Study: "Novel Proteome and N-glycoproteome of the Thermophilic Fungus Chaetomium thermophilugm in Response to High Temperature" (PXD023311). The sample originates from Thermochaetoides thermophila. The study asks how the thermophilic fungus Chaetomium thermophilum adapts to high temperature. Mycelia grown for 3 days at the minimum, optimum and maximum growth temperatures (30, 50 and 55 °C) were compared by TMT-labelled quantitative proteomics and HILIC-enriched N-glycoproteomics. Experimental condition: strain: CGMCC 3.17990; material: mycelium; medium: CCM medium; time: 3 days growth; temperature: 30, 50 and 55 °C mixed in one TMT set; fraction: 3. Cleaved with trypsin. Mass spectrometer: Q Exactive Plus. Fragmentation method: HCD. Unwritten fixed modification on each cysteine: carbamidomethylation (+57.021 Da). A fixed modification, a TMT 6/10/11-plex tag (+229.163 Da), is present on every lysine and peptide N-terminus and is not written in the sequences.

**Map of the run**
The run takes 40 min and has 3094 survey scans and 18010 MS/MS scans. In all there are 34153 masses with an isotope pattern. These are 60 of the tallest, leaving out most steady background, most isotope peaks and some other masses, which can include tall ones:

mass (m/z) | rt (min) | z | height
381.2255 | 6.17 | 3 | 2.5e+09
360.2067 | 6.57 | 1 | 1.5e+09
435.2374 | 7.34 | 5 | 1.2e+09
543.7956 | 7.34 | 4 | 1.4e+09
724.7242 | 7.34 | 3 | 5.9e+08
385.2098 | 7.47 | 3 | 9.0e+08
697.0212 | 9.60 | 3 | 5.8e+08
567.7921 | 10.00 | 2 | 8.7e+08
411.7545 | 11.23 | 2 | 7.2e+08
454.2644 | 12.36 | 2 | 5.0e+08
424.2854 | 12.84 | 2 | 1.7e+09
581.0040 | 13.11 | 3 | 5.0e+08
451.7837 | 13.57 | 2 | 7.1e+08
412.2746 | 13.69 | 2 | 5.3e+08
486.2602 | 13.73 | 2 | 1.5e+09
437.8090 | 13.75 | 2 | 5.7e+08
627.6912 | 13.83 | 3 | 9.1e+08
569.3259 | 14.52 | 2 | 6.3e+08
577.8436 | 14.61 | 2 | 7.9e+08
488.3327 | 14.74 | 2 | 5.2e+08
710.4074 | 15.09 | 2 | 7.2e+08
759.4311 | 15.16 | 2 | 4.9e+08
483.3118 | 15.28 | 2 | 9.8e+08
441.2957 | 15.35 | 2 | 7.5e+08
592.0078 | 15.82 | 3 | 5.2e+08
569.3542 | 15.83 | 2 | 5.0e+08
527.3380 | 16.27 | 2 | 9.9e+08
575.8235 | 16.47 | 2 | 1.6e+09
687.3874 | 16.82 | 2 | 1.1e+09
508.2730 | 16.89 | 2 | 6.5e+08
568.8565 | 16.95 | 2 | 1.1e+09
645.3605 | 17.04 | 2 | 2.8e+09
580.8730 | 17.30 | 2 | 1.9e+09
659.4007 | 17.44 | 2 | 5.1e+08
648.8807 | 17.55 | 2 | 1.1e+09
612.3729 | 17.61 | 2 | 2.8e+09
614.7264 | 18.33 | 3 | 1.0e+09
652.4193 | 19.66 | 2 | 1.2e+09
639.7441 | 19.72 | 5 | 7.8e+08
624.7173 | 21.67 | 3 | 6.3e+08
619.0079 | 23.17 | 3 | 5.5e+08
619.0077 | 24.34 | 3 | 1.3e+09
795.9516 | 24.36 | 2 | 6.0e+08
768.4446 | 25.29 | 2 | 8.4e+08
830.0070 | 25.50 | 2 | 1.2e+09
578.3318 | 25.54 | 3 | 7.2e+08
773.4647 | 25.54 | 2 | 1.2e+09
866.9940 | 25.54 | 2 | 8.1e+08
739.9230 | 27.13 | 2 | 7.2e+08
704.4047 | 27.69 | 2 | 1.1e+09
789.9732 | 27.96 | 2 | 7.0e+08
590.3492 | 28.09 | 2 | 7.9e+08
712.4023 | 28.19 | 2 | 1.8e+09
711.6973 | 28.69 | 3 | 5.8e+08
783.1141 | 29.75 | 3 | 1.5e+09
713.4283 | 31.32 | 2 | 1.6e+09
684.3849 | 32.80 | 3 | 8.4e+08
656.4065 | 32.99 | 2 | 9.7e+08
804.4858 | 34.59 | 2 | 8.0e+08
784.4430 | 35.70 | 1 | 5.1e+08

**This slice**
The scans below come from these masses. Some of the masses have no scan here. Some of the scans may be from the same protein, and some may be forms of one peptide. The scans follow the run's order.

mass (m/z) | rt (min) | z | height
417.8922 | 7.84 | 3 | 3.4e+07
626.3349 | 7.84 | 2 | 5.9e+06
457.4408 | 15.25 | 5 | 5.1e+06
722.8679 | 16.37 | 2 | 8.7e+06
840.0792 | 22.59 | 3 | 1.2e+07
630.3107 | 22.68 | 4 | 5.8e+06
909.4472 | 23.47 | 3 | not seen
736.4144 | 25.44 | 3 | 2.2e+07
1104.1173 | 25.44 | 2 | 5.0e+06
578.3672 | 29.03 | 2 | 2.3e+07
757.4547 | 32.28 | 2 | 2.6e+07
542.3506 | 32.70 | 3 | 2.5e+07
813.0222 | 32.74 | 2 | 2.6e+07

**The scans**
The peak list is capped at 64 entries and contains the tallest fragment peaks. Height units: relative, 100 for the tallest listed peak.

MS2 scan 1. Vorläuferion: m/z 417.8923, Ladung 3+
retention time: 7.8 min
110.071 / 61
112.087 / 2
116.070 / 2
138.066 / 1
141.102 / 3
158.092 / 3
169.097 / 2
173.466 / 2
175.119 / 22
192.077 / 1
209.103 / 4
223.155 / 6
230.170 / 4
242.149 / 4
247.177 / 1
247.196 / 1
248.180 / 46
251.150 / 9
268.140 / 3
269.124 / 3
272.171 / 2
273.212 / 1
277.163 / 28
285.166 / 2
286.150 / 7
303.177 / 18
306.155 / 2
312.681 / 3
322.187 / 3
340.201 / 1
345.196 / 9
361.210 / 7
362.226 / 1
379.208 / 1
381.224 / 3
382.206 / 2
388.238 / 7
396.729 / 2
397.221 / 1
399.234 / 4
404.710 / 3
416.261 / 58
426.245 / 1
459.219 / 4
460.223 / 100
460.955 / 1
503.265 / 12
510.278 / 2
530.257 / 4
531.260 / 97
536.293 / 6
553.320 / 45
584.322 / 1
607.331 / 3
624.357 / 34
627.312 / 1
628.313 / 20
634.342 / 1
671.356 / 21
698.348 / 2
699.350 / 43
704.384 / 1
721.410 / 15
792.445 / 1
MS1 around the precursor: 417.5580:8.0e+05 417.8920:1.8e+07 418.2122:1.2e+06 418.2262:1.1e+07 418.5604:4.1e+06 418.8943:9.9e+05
Best match: DDAPAHLQR
Confidence: 0.99
From: ubiquitinyl hydrolase 1 (CTHT_0061210, G0SF90, Chaetomium thermophilum)
Ion assignments: 110.071 = Imm-H; 112.087 = Imm-R-NH3; 141.102 = internal AP-CO; 158.092 = y1-NH3+; 169.097 = internal AP; 175.119 = y1+; 209.103 = internal AH; 223.155 = internal HL-CO; 230.170 = tag ion; 242.149 = internal LQ; 251.150 = internal HL; 277.163 = y4++; 285.166 = y2-H2O+; 286.150 = y2-NH3+; 303.177 = y2+; 306.155 = internal PAH; 312.681 = y5++; 322.187 = internal AHL; 345.196 = b1+; 361.210 = y6++; 379.208 = internal HLQ; 396.729 = y7++; 399.234 = y3-NH3+; 416.261 = y3+; 460.223 = b2+; 503.265 = a3+; 531.260 = b3+; 536.293 = y4-NH3+; 553.320 = y4+; 607.331 = y5-NH3+; 624.357 = y5+; 628.313 = b4+; 671.356 = a5+; 699.350 = b5+; 704.384 = y6-NH3+; 721.410 = y6+; 792.445 = y7+

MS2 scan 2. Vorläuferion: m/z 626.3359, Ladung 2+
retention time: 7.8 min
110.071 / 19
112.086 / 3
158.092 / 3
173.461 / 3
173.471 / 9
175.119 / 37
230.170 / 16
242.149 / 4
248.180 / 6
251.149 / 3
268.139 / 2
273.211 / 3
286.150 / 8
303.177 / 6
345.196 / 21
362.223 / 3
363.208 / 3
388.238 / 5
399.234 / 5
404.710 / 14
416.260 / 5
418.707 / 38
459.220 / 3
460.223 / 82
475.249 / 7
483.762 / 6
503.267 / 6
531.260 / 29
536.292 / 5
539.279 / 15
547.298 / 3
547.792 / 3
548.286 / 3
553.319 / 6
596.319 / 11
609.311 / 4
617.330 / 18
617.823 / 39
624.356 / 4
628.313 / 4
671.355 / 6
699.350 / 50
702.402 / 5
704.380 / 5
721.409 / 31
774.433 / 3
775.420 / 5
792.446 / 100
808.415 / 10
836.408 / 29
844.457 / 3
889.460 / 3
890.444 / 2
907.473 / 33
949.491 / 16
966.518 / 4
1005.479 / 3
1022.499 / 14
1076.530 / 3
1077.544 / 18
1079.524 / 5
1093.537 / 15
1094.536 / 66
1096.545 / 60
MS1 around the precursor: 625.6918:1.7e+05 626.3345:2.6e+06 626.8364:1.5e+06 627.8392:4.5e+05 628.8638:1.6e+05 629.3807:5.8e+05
Same neutral mass as scan 1, in a different charge state and at about the same time. Recurring here: that scan's b5+, y1+, y2+, y3+, y4+, y5+, y6+ and y7+.
Best match: DDAPAHLQR
Confidence: 0.99
From: ubiquitinyl hydrolase 1 (CTHT_0061210, G0SF90, Chaetomium thermophilum)
Ion assignments: 110.071 = Imm-H; 112.086 = Imm-R-NH3; 158.092 = y1-NH3+; 175.119 = y1+; 230.170 = tag ion; 242.149 = internal LQ; 251.149 = internal HL; 286.150 = y2-NH3+; 303.177 = y2+; 345.196 = b1+; 399.234 = y3-NH3+; 416.260 = y3+; 418.707 = b6++; 460.223 = b2+; 475.249 = b7++; 503.267 = a3+; 531.260 = b3+; 536.292 = y4-NH3+; 539.279 = b8++; 547.298 = internal PAHLQ; 553.319 = y4+; 617.330 = prec-H2O++; 617.823 = prec-NH3++; 624.356 = y5+; 628.313 = b4+; 671.355 = a5+; 699.350 = b5+; 704.380 = y6-NH3+; 721.409 = y6+; 775.420 = y7-NH3+; 792.446 = y7+; 808.415 = a6+; 836.408 = b6+; 889.460 = y8-H2O+; 890.444 = y8-NH3+; 907.473 = y8+; 949.491 = b7+; 1077.544 = b8+

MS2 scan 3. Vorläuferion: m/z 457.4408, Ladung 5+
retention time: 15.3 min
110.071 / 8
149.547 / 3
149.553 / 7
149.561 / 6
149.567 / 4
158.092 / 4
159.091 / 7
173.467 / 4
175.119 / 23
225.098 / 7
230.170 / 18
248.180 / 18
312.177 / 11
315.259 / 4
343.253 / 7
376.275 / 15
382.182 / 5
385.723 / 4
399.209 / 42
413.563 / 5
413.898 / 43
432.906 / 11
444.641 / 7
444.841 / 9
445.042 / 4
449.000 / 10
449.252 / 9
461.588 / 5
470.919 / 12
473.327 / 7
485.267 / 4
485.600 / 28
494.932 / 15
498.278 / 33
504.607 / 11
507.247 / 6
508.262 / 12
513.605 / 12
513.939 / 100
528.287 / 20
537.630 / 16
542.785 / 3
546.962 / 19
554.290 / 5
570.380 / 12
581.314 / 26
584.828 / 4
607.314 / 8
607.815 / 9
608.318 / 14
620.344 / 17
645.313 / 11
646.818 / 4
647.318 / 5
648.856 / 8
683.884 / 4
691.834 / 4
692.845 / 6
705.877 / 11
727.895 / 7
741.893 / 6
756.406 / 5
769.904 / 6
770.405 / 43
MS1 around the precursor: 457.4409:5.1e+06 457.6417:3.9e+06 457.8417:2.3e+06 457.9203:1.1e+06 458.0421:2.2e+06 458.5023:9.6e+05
Best match: no reliable match

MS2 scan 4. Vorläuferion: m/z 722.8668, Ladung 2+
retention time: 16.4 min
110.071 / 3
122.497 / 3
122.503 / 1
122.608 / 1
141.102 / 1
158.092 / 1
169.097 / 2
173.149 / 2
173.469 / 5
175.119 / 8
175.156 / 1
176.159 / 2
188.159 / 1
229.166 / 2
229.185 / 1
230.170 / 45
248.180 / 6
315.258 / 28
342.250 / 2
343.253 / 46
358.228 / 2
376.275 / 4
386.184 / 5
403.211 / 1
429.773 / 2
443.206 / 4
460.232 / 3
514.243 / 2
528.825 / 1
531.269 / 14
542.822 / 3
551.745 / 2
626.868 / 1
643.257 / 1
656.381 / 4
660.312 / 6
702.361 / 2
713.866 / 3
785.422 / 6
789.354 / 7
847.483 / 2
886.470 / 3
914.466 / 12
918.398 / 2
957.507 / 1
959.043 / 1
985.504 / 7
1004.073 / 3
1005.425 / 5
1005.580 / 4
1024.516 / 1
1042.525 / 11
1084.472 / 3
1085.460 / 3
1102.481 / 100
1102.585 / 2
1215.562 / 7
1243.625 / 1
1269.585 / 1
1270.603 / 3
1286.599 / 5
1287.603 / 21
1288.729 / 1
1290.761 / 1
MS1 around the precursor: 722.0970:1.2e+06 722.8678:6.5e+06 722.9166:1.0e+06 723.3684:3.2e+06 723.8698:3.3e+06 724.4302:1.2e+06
Best match: LPSEEEAGPMR
Confidence: 0.99
From: ubiquitinyl hydrolase 1 (CTHT_0061210, G0SF90, Chaetomium thermophilum)
Ion assignments: 158.092 = y1-NH3+; 175.119 = y1+; 230.170 = tag ion; 315.258 = a1+; 343.253 = b1+; 386.184 = y3-NH3+; 403.211 = y3+; 443.206 = y4-NH3+; 460.232 = y4+; 514.243 = y5-NH3+; 531.269 = y5+; 551.745 = y10++; 643.257 = internal PSEEEA; 656.381 = b4+; 660.312 = y6+; 713.866 = prec-H2O++; 785.422 = b5+; 789.354 = y7+; 886.470 = a6+; 914.466 = b6+; 918.398 = y8+; 957.507 = a7+; 985.504 = b7+; 1005.425 = y9+; 1024.516 = b8-H2O+; 1042.525 = b8+; 1084.472 = y10-H2O+; 1085.460 = y10-NH3+; 1102.481 = y10+

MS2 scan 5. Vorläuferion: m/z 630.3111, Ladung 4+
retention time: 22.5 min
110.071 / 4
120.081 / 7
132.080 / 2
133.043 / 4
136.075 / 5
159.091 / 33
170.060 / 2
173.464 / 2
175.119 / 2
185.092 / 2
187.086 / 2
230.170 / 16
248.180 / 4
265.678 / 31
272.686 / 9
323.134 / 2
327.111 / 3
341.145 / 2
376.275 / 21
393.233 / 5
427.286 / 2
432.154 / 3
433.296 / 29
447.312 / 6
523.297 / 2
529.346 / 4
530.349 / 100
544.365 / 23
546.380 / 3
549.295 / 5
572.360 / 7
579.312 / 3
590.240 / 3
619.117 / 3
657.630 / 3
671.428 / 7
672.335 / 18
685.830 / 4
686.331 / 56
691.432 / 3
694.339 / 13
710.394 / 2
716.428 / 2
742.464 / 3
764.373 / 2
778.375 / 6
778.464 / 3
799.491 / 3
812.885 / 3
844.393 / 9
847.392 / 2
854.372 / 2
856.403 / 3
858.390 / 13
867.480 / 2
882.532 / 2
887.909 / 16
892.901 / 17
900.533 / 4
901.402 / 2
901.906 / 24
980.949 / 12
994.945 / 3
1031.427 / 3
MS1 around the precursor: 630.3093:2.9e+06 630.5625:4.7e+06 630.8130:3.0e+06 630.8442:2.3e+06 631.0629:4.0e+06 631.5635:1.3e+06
Best match: YWDCCKPSCSWPGK
Confidence: 0.99
From: Cellulase (CTHT_0045500, G0S9D9, Chaetomium thermophilum)
Ion assignments: 133.043 = Imm-C(cam); 136.075 = Imm-Y; 159.091 = Imm-W; 185.092 = internal PS; 230.170 = tag ion; 265.678 = y3++; 376.275 = y1+; 393.233 = b1+; 432.154 = internal PSCS; 433.296 = y2+; 530.349 = y3+; 579.312 = b2+; 686.331 = b6++; 694.339 = b3+; 716.428 = y4+; 778.375 = b8++; 854.372 = b4+; 858.390 = b9++; 892.901 = b10-H2O++; 901.906 = b10++; 994.945 = b11++

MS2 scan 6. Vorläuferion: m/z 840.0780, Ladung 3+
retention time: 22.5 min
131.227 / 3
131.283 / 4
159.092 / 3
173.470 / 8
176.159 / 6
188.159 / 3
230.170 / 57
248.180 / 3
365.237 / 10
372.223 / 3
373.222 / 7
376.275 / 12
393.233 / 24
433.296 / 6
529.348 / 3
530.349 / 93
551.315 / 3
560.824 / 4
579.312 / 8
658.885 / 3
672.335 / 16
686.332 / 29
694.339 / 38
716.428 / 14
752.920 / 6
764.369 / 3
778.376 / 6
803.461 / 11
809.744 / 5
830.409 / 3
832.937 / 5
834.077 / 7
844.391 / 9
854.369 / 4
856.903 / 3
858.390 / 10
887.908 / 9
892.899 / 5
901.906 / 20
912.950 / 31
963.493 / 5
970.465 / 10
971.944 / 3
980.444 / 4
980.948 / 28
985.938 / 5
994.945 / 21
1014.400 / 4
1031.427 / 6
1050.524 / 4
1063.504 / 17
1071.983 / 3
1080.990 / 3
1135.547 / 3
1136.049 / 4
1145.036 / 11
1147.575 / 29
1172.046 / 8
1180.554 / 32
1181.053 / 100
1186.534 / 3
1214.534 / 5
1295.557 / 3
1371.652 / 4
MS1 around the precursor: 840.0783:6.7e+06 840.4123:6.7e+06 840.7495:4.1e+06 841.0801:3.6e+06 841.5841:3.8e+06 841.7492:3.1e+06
The same neutral mass as scan 5, at another charge and at about the same time. The peaks in common include that scan's b8++, b9++, b10++, b11++, y1+, y2+, y3+ and y4+.
Best match: YWDCCKPSCSWPGK
Confidence: 0.99
From: Cellulase (CTHT_0045500, G0S9D9, Chaetomium thermophilum)
Ion assignments: 159.092 = Imm-W; 230.170 = tag ion; 365.237 = a1+; 376.275 = y1+; 393.233 = b1+; 433.296 = y2+; 530.349 = y3+; 551.315 = a2+; 579.312 = b2+; 686.332 = b6++; 694.339 = b3+; 716.428 = y4+; 752.920 = y9++; 778.376 = b8++; 803.461 = y5+; 832.937 = y10++; 834.077 = prec-H2O+++; 854.369 = b4+; 858.390 = b9++; 892.899 = b10-H2O++; 901.906 = b10++; 912.950 = y11++; 963.493 = y6+; 970.465 = y12++; 985.938 = b11-H2O++; 994.945 = b11++; 1014.400 = b5+; 1050.524 = y7+; 1063.504 = y13++; 1071.983 = b13++; 1147.575 = y8+; 1371.652 = b6+

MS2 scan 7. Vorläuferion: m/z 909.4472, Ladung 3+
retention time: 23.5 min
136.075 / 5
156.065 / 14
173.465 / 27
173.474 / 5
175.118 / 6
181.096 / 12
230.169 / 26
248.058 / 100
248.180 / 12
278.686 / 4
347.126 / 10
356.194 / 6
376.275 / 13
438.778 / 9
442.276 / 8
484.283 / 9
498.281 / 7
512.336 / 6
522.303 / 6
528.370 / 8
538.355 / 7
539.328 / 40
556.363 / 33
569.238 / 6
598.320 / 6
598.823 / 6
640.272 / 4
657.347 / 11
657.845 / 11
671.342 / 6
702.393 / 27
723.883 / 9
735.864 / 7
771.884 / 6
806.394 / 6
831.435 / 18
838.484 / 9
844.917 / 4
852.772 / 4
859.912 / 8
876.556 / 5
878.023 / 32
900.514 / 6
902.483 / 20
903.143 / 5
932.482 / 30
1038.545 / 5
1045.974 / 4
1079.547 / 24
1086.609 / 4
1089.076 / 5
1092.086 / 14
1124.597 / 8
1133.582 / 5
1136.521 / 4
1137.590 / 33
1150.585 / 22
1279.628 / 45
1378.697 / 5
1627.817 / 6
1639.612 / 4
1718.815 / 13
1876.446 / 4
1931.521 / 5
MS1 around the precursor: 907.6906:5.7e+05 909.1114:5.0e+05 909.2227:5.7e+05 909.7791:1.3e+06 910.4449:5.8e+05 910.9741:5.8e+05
Best match: not identified

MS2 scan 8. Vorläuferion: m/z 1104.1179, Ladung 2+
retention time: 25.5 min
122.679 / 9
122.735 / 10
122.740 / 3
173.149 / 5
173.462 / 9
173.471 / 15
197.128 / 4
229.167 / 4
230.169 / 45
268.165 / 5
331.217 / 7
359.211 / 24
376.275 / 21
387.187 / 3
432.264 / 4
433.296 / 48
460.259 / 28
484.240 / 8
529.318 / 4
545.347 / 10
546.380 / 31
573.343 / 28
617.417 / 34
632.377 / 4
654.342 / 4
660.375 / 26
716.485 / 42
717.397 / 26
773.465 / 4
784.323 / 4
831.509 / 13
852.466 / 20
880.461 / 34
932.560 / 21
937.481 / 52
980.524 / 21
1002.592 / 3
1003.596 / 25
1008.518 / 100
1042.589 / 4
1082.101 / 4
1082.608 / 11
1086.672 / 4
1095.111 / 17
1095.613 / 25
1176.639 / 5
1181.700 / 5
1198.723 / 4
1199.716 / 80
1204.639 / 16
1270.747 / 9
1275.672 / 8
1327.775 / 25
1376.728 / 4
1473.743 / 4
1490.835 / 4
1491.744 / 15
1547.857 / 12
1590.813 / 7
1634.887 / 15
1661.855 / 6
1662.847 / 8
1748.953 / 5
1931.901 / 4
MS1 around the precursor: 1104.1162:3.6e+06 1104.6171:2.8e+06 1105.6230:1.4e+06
Best match: ETLSGYGAPVATDVALGK
Confidence: 0.99
From: Uncharacterized protein (CTHT_0057340, G0SCI4, Chaetomium thermophilum)
Ion assignments: 197.128 = internal PV; 230.169 = tag ion; 268.165 = internal APV; 331.217 = a1+; 359.211 = b1+; 376.275 = y1+; 387.187 = internal VATD; 432.264 = a2+; 433.296 = y2+; 460.259 = b2+; 484.240 = internal PVATD; 545.347 = a3+; 546.380 = y3+; 573.343 = b3+; 617.417 = y4+; 632.377 = a4+; 660.375 = b4+; 716.485 = y5+; 717.397 = b5+; 831.509 = y6+; 852.466 = a6+; 880.461 = b6+; 932.560 = y7+; 937.481 = b7+; 980.524 = a8+; 1003.596 = y8+; 1008.518 = b8+; 1095.111 = prec-H2O++; 1095.613 = prec-NH3++; 1176.639 = a10+; 1181.700 = y10-H2O+; 1199.716 = y10+; 1204.639 = b10+; 1270.747 = y11+; 1275.672 = b11+; 1327.775 = y12+; 1376.728 = b12+; 1473.743 = b13-H2O+; 1490.835 = y13+; 1491.744 = b13+; 1547.857 = y14+; 1590.813 = b14+; 1634.887 = y15+; 1661.855 = b15+; 1662.847 = b15+ iso1

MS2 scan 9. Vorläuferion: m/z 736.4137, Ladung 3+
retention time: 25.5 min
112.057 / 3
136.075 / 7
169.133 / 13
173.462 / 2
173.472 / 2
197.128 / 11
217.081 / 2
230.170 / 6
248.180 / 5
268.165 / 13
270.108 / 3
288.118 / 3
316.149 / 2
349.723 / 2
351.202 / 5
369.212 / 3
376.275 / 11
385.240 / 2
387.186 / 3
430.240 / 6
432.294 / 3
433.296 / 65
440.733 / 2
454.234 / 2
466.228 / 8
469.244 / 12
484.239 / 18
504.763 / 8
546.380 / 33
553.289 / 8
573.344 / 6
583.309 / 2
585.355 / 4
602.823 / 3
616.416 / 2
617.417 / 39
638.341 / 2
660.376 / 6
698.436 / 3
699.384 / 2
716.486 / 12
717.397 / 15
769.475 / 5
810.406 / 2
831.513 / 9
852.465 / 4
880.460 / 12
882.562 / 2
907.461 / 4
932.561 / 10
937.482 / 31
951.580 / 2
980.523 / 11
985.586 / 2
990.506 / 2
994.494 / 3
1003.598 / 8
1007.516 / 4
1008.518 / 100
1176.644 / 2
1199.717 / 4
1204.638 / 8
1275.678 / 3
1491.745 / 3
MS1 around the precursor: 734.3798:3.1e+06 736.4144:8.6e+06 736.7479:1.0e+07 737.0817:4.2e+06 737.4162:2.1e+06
Same neutral mass as scan 8, at another charge and at about the same time. Recurring here: that scan's y2+, y3+, y4+, y5+, y6+, y7+, y8+ and y10+.
Best match: ETLSGYGAPVATDVALGK
Confidence: 0.99
From: Uncharacterized protein (CTHT_0057340, G0SCI4, Chaetomium thermophilum)
Ion assignments: 136.075 = Imm-Y; 169.133 = internal PV-CO; 197.128 = internal PV; 217.081 = internal TD; 230.170 = tag ion; 268.165 = internal APV; 270.108 = internal ATD-H2O; 288.118 = internal ATD; 316.149 = internal TDV; 369.212 = internal PVAT; 376.275 = y1+; 387.186 = internal VATD; 433.296 = y2+; 484.239 = internal PVATD; 546.380 = y3+; 573.344 = b3+; 583.309 = internal PVATDV; 617.417 = y4+; 660.376 = b4+; 699.384 = b5-H2O+; 716.486 = y5+; 717.397 = b5+; 831.513 = y6+; 852.465 = a6+; 880.460 = b6+; 932.561 = y7+; 937.482 = b7+; 980.523 = a8+; 985.586 = y8-H2O+; 990.506 = b8-H2O+; 1003.598 = y8+; 1008.518 = b8+; 1176.644 = a10+; 1199.717 = y10+; 1204.638 = b10+; 1275.678 = b11+; 1491.745 = b13+

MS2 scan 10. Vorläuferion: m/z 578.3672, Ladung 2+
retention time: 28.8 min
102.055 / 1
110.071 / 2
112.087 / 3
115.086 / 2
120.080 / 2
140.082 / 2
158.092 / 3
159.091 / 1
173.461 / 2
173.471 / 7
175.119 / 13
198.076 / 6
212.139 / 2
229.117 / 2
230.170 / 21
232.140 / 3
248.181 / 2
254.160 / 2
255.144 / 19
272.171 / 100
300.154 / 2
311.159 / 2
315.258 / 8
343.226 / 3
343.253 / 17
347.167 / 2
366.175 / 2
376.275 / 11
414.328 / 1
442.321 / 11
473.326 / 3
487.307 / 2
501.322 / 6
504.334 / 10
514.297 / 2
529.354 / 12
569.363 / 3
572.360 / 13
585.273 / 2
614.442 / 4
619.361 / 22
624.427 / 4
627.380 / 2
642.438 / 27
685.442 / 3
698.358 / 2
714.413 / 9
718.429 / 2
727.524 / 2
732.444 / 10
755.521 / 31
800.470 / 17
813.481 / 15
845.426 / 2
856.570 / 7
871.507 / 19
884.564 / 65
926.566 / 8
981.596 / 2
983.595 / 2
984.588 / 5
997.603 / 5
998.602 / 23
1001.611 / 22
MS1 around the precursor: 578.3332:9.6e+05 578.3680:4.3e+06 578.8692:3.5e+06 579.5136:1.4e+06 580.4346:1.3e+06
Best match: LVSLLEPR
Confidence: 0.99
From: aldehyde dehydrogenase (NAD(+)) (CTHT_0012800, G0S195, Chaetomium thermophilum)
Ion assignments: 102.055 = Imm-E; 112.087 = Imm-R-NH3; 158.092 = y1-NH3+; 175.119 = y1+; 230.170 = tag ion; 254.160 = y2-H2O+; 255.144 = y2-NH3+; 272.171 = y2+; 315.258 = a1+; 343.253 = b1+; 414.328 = a2+; 442.321 = b2+; 514.297 = y4+; 529.354 = b3+; 569.363 = prec-H2O++; 614.442 = a4+; 624.427 = b4-H2O+; 627.380 = y5+; 642.438 = b4+; 714.413 = y6+; 727.524 = a5+; 755.521 = b5+; 813.481 = y7+; 856.570 = a6+; 884.564 = b6+

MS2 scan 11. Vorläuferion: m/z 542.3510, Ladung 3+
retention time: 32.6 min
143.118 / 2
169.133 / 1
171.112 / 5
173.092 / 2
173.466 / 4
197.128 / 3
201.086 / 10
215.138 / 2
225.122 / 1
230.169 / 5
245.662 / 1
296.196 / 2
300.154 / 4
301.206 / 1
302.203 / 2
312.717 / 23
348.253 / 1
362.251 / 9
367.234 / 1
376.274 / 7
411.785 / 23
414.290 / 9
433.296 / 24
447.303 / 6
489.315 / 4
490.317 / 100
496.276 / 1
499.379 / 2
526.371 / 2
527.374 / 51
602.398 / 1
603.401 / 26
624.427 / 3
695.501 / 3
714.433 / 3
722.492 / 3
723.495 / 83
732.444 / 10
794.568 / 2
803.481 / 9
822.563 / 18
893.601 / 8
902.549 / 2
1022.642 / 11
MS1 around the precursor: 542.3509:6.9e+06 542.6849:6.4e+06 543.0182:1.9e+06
Best match: ALIPVVAELGGK
Confidence: 0.99
From: aldehyde dehydrogenase (NAD(+)) (CTHT_0012800, G0S195, Chaetomium thermophilum)
Ion assignments: 143.118 = internal VA-CO; 169.133 = internal PV-CO; 171.112 = internal VA; 173.092 = internal AE-CO; 197.128 = internal PV; 201.086 = internal AE; 230.169 = tag ion; 245.662 = y3++; 296.196 = internal PVV; 300.154 = internal VAE; 301.206 = b1+; 302.203 = y4++; 367.234 = internal PVVA; 376.274 = y1+; 414.290 = b2+; 433.296 = y2+; 490.317 = y3+; 496.276 = internal PVVAE; 499.379 = a3+; 527.374 = b3+; 603.401 = y4+; 624.427 = b4+; 695.501 = a5+; 714.433 = y5-H2O+; 723.495 = b5+; 732.444 = y5+; 794.568 = a6+; 803.481 = y6+; 822.563 = b6+; 893.601 = b7+; 902.549 = y7+; 1022.642 = b8+

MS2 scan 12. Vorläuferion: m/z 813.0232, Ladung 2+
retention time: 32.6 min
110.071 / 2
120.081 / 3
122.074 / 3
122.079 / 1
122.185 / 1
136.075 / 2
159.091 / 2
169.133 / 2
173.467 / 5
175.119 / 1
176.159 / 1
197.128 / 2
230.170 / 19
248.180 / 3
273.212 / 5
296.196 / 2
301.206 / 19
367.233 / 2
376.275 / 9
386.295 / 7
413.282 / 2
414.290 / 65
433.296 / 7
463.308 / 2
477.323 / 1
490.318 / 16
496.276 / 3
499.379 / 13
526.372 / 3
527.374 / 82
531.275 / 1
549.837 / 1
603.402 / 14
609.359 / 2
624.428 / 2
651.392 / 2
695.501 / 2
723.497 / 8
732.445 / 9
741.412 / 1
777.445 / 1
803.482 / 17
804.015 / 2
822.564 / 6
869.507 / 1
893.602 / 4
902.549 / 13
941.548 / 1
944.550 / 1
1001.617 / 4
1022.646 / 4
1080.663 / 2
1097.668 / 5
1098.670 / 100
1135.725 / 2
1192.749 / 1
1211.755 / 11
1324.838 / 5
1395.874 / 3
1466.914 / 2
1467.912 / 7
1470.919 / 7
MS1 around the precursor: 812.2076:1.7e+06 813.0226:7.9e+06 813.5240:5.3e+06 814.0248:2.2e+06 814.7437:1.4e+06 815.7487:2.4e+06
Same neutral mass as scan 11, at another charge and at about the same time. The peaks in common include that scan's b8+, y1+, y2+, y3+, y4+, y5+, y6+ and y7+.
Best match: ALIPVVAELGGK
Confidence: 0.99
From: aldehyde dehydrogenase (NAD(+)) (CTHT_0012800, G0S195, Chaetomium thermophilum)
Ion assignments: 169.133 = internal PV-CO; 197.128 = internal PV; 230.170 = tag ion; 273.212 = a1+; 296.196 = internal PVV; 301.206 = b1+; 367.233 = internal PVVA; 376.275 = y1+; 386.295 = a2+; 414.290 = b2+; 433.296 = y2+; 490.318 = y3+; 496.276 = internal PVVAE; 499.379 = a3+; 527.374 = b3+; 549.837 = y9++; 603.402 = y4+; 609.359 = internal PVVAEL; 624.428 = b4+; 695.501 = a5+; 723.497 = b5+; 732.445 = y5+; 803.482 = y6+; 804.015 = prec-H2O++; 822.564 = b6+; 893.602 = b7+; 902.549 = y7+; 1001.617 = y8+; 1022.646 = b8+; 1080.663 = y9-H2O+; 1098.670 = y9+; 1135.725 = b9+; 1192.749 = b10+; 1211.755 = y10+; 1324.838 = y11+

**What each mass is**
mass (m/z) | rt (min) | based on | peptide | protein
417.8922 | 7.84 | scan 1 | DDAPAHLQR | ubiquitinyl hydrolase 1 (G0SF90)
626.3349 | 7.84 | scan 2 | DDAPAHLQR | ubiquitinyl hydrolase 1 (G0SF90)
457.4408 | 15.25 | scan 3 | unlabelled | -
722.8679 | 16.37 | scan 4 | LPSEEEAGPMR | ubiquitinyl hydrolase 1 (G0SF90)
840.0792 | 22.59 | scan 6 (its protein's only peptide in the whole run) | YWDCCKPSCSWPGK | Cellulase (G0S9D9) (rests on one peptide)
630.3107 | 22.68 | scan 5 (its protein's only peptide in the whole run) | YWDCCKPSCSWPGK | Cellulase (G0S9D9) (rests on one peptide)
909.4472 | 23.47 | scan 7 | unlabelled | -
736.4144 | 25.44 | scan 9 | ETLSGYGAPVATDVALGK | Uncharacterized protein (G0SCI4)
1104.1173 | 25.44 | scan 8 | ETLSGYGAPVATDVALGK | Uncharacterized protein (G0SCI4)
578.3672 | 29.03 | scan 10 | LVSLLEPR | aldehyde dehydrogenase (NAD(+)) (G0S195)
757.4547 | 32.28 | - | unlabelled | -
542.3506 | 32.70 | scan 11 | ALIPVVAELGGK | aldehyde dehydrogenase (NAD(+)) (G0S195)
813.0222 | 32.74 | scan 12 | ALIPVVAELGGK | aldehyde dehydrogenase (NAD(+)) (G0S195)

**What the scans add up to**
- Scans 1, 2 and 4: 2 peptides of ubiquitinyl hydrolase 1 (CTHT_0061210, G0SF90, Chaetomium thermophilum). These scans cover residues 588-596 and 1035-1045 of its 1195 residues.
- Scans 10, 11 and 12: 2 peptides of aldehyde dehydrogenase (NAD(+)) (CTHT_0012800, G0S195, Chaetomium thermophilum). These scans cover residues 313-324 and 373-380 of its 608 residues.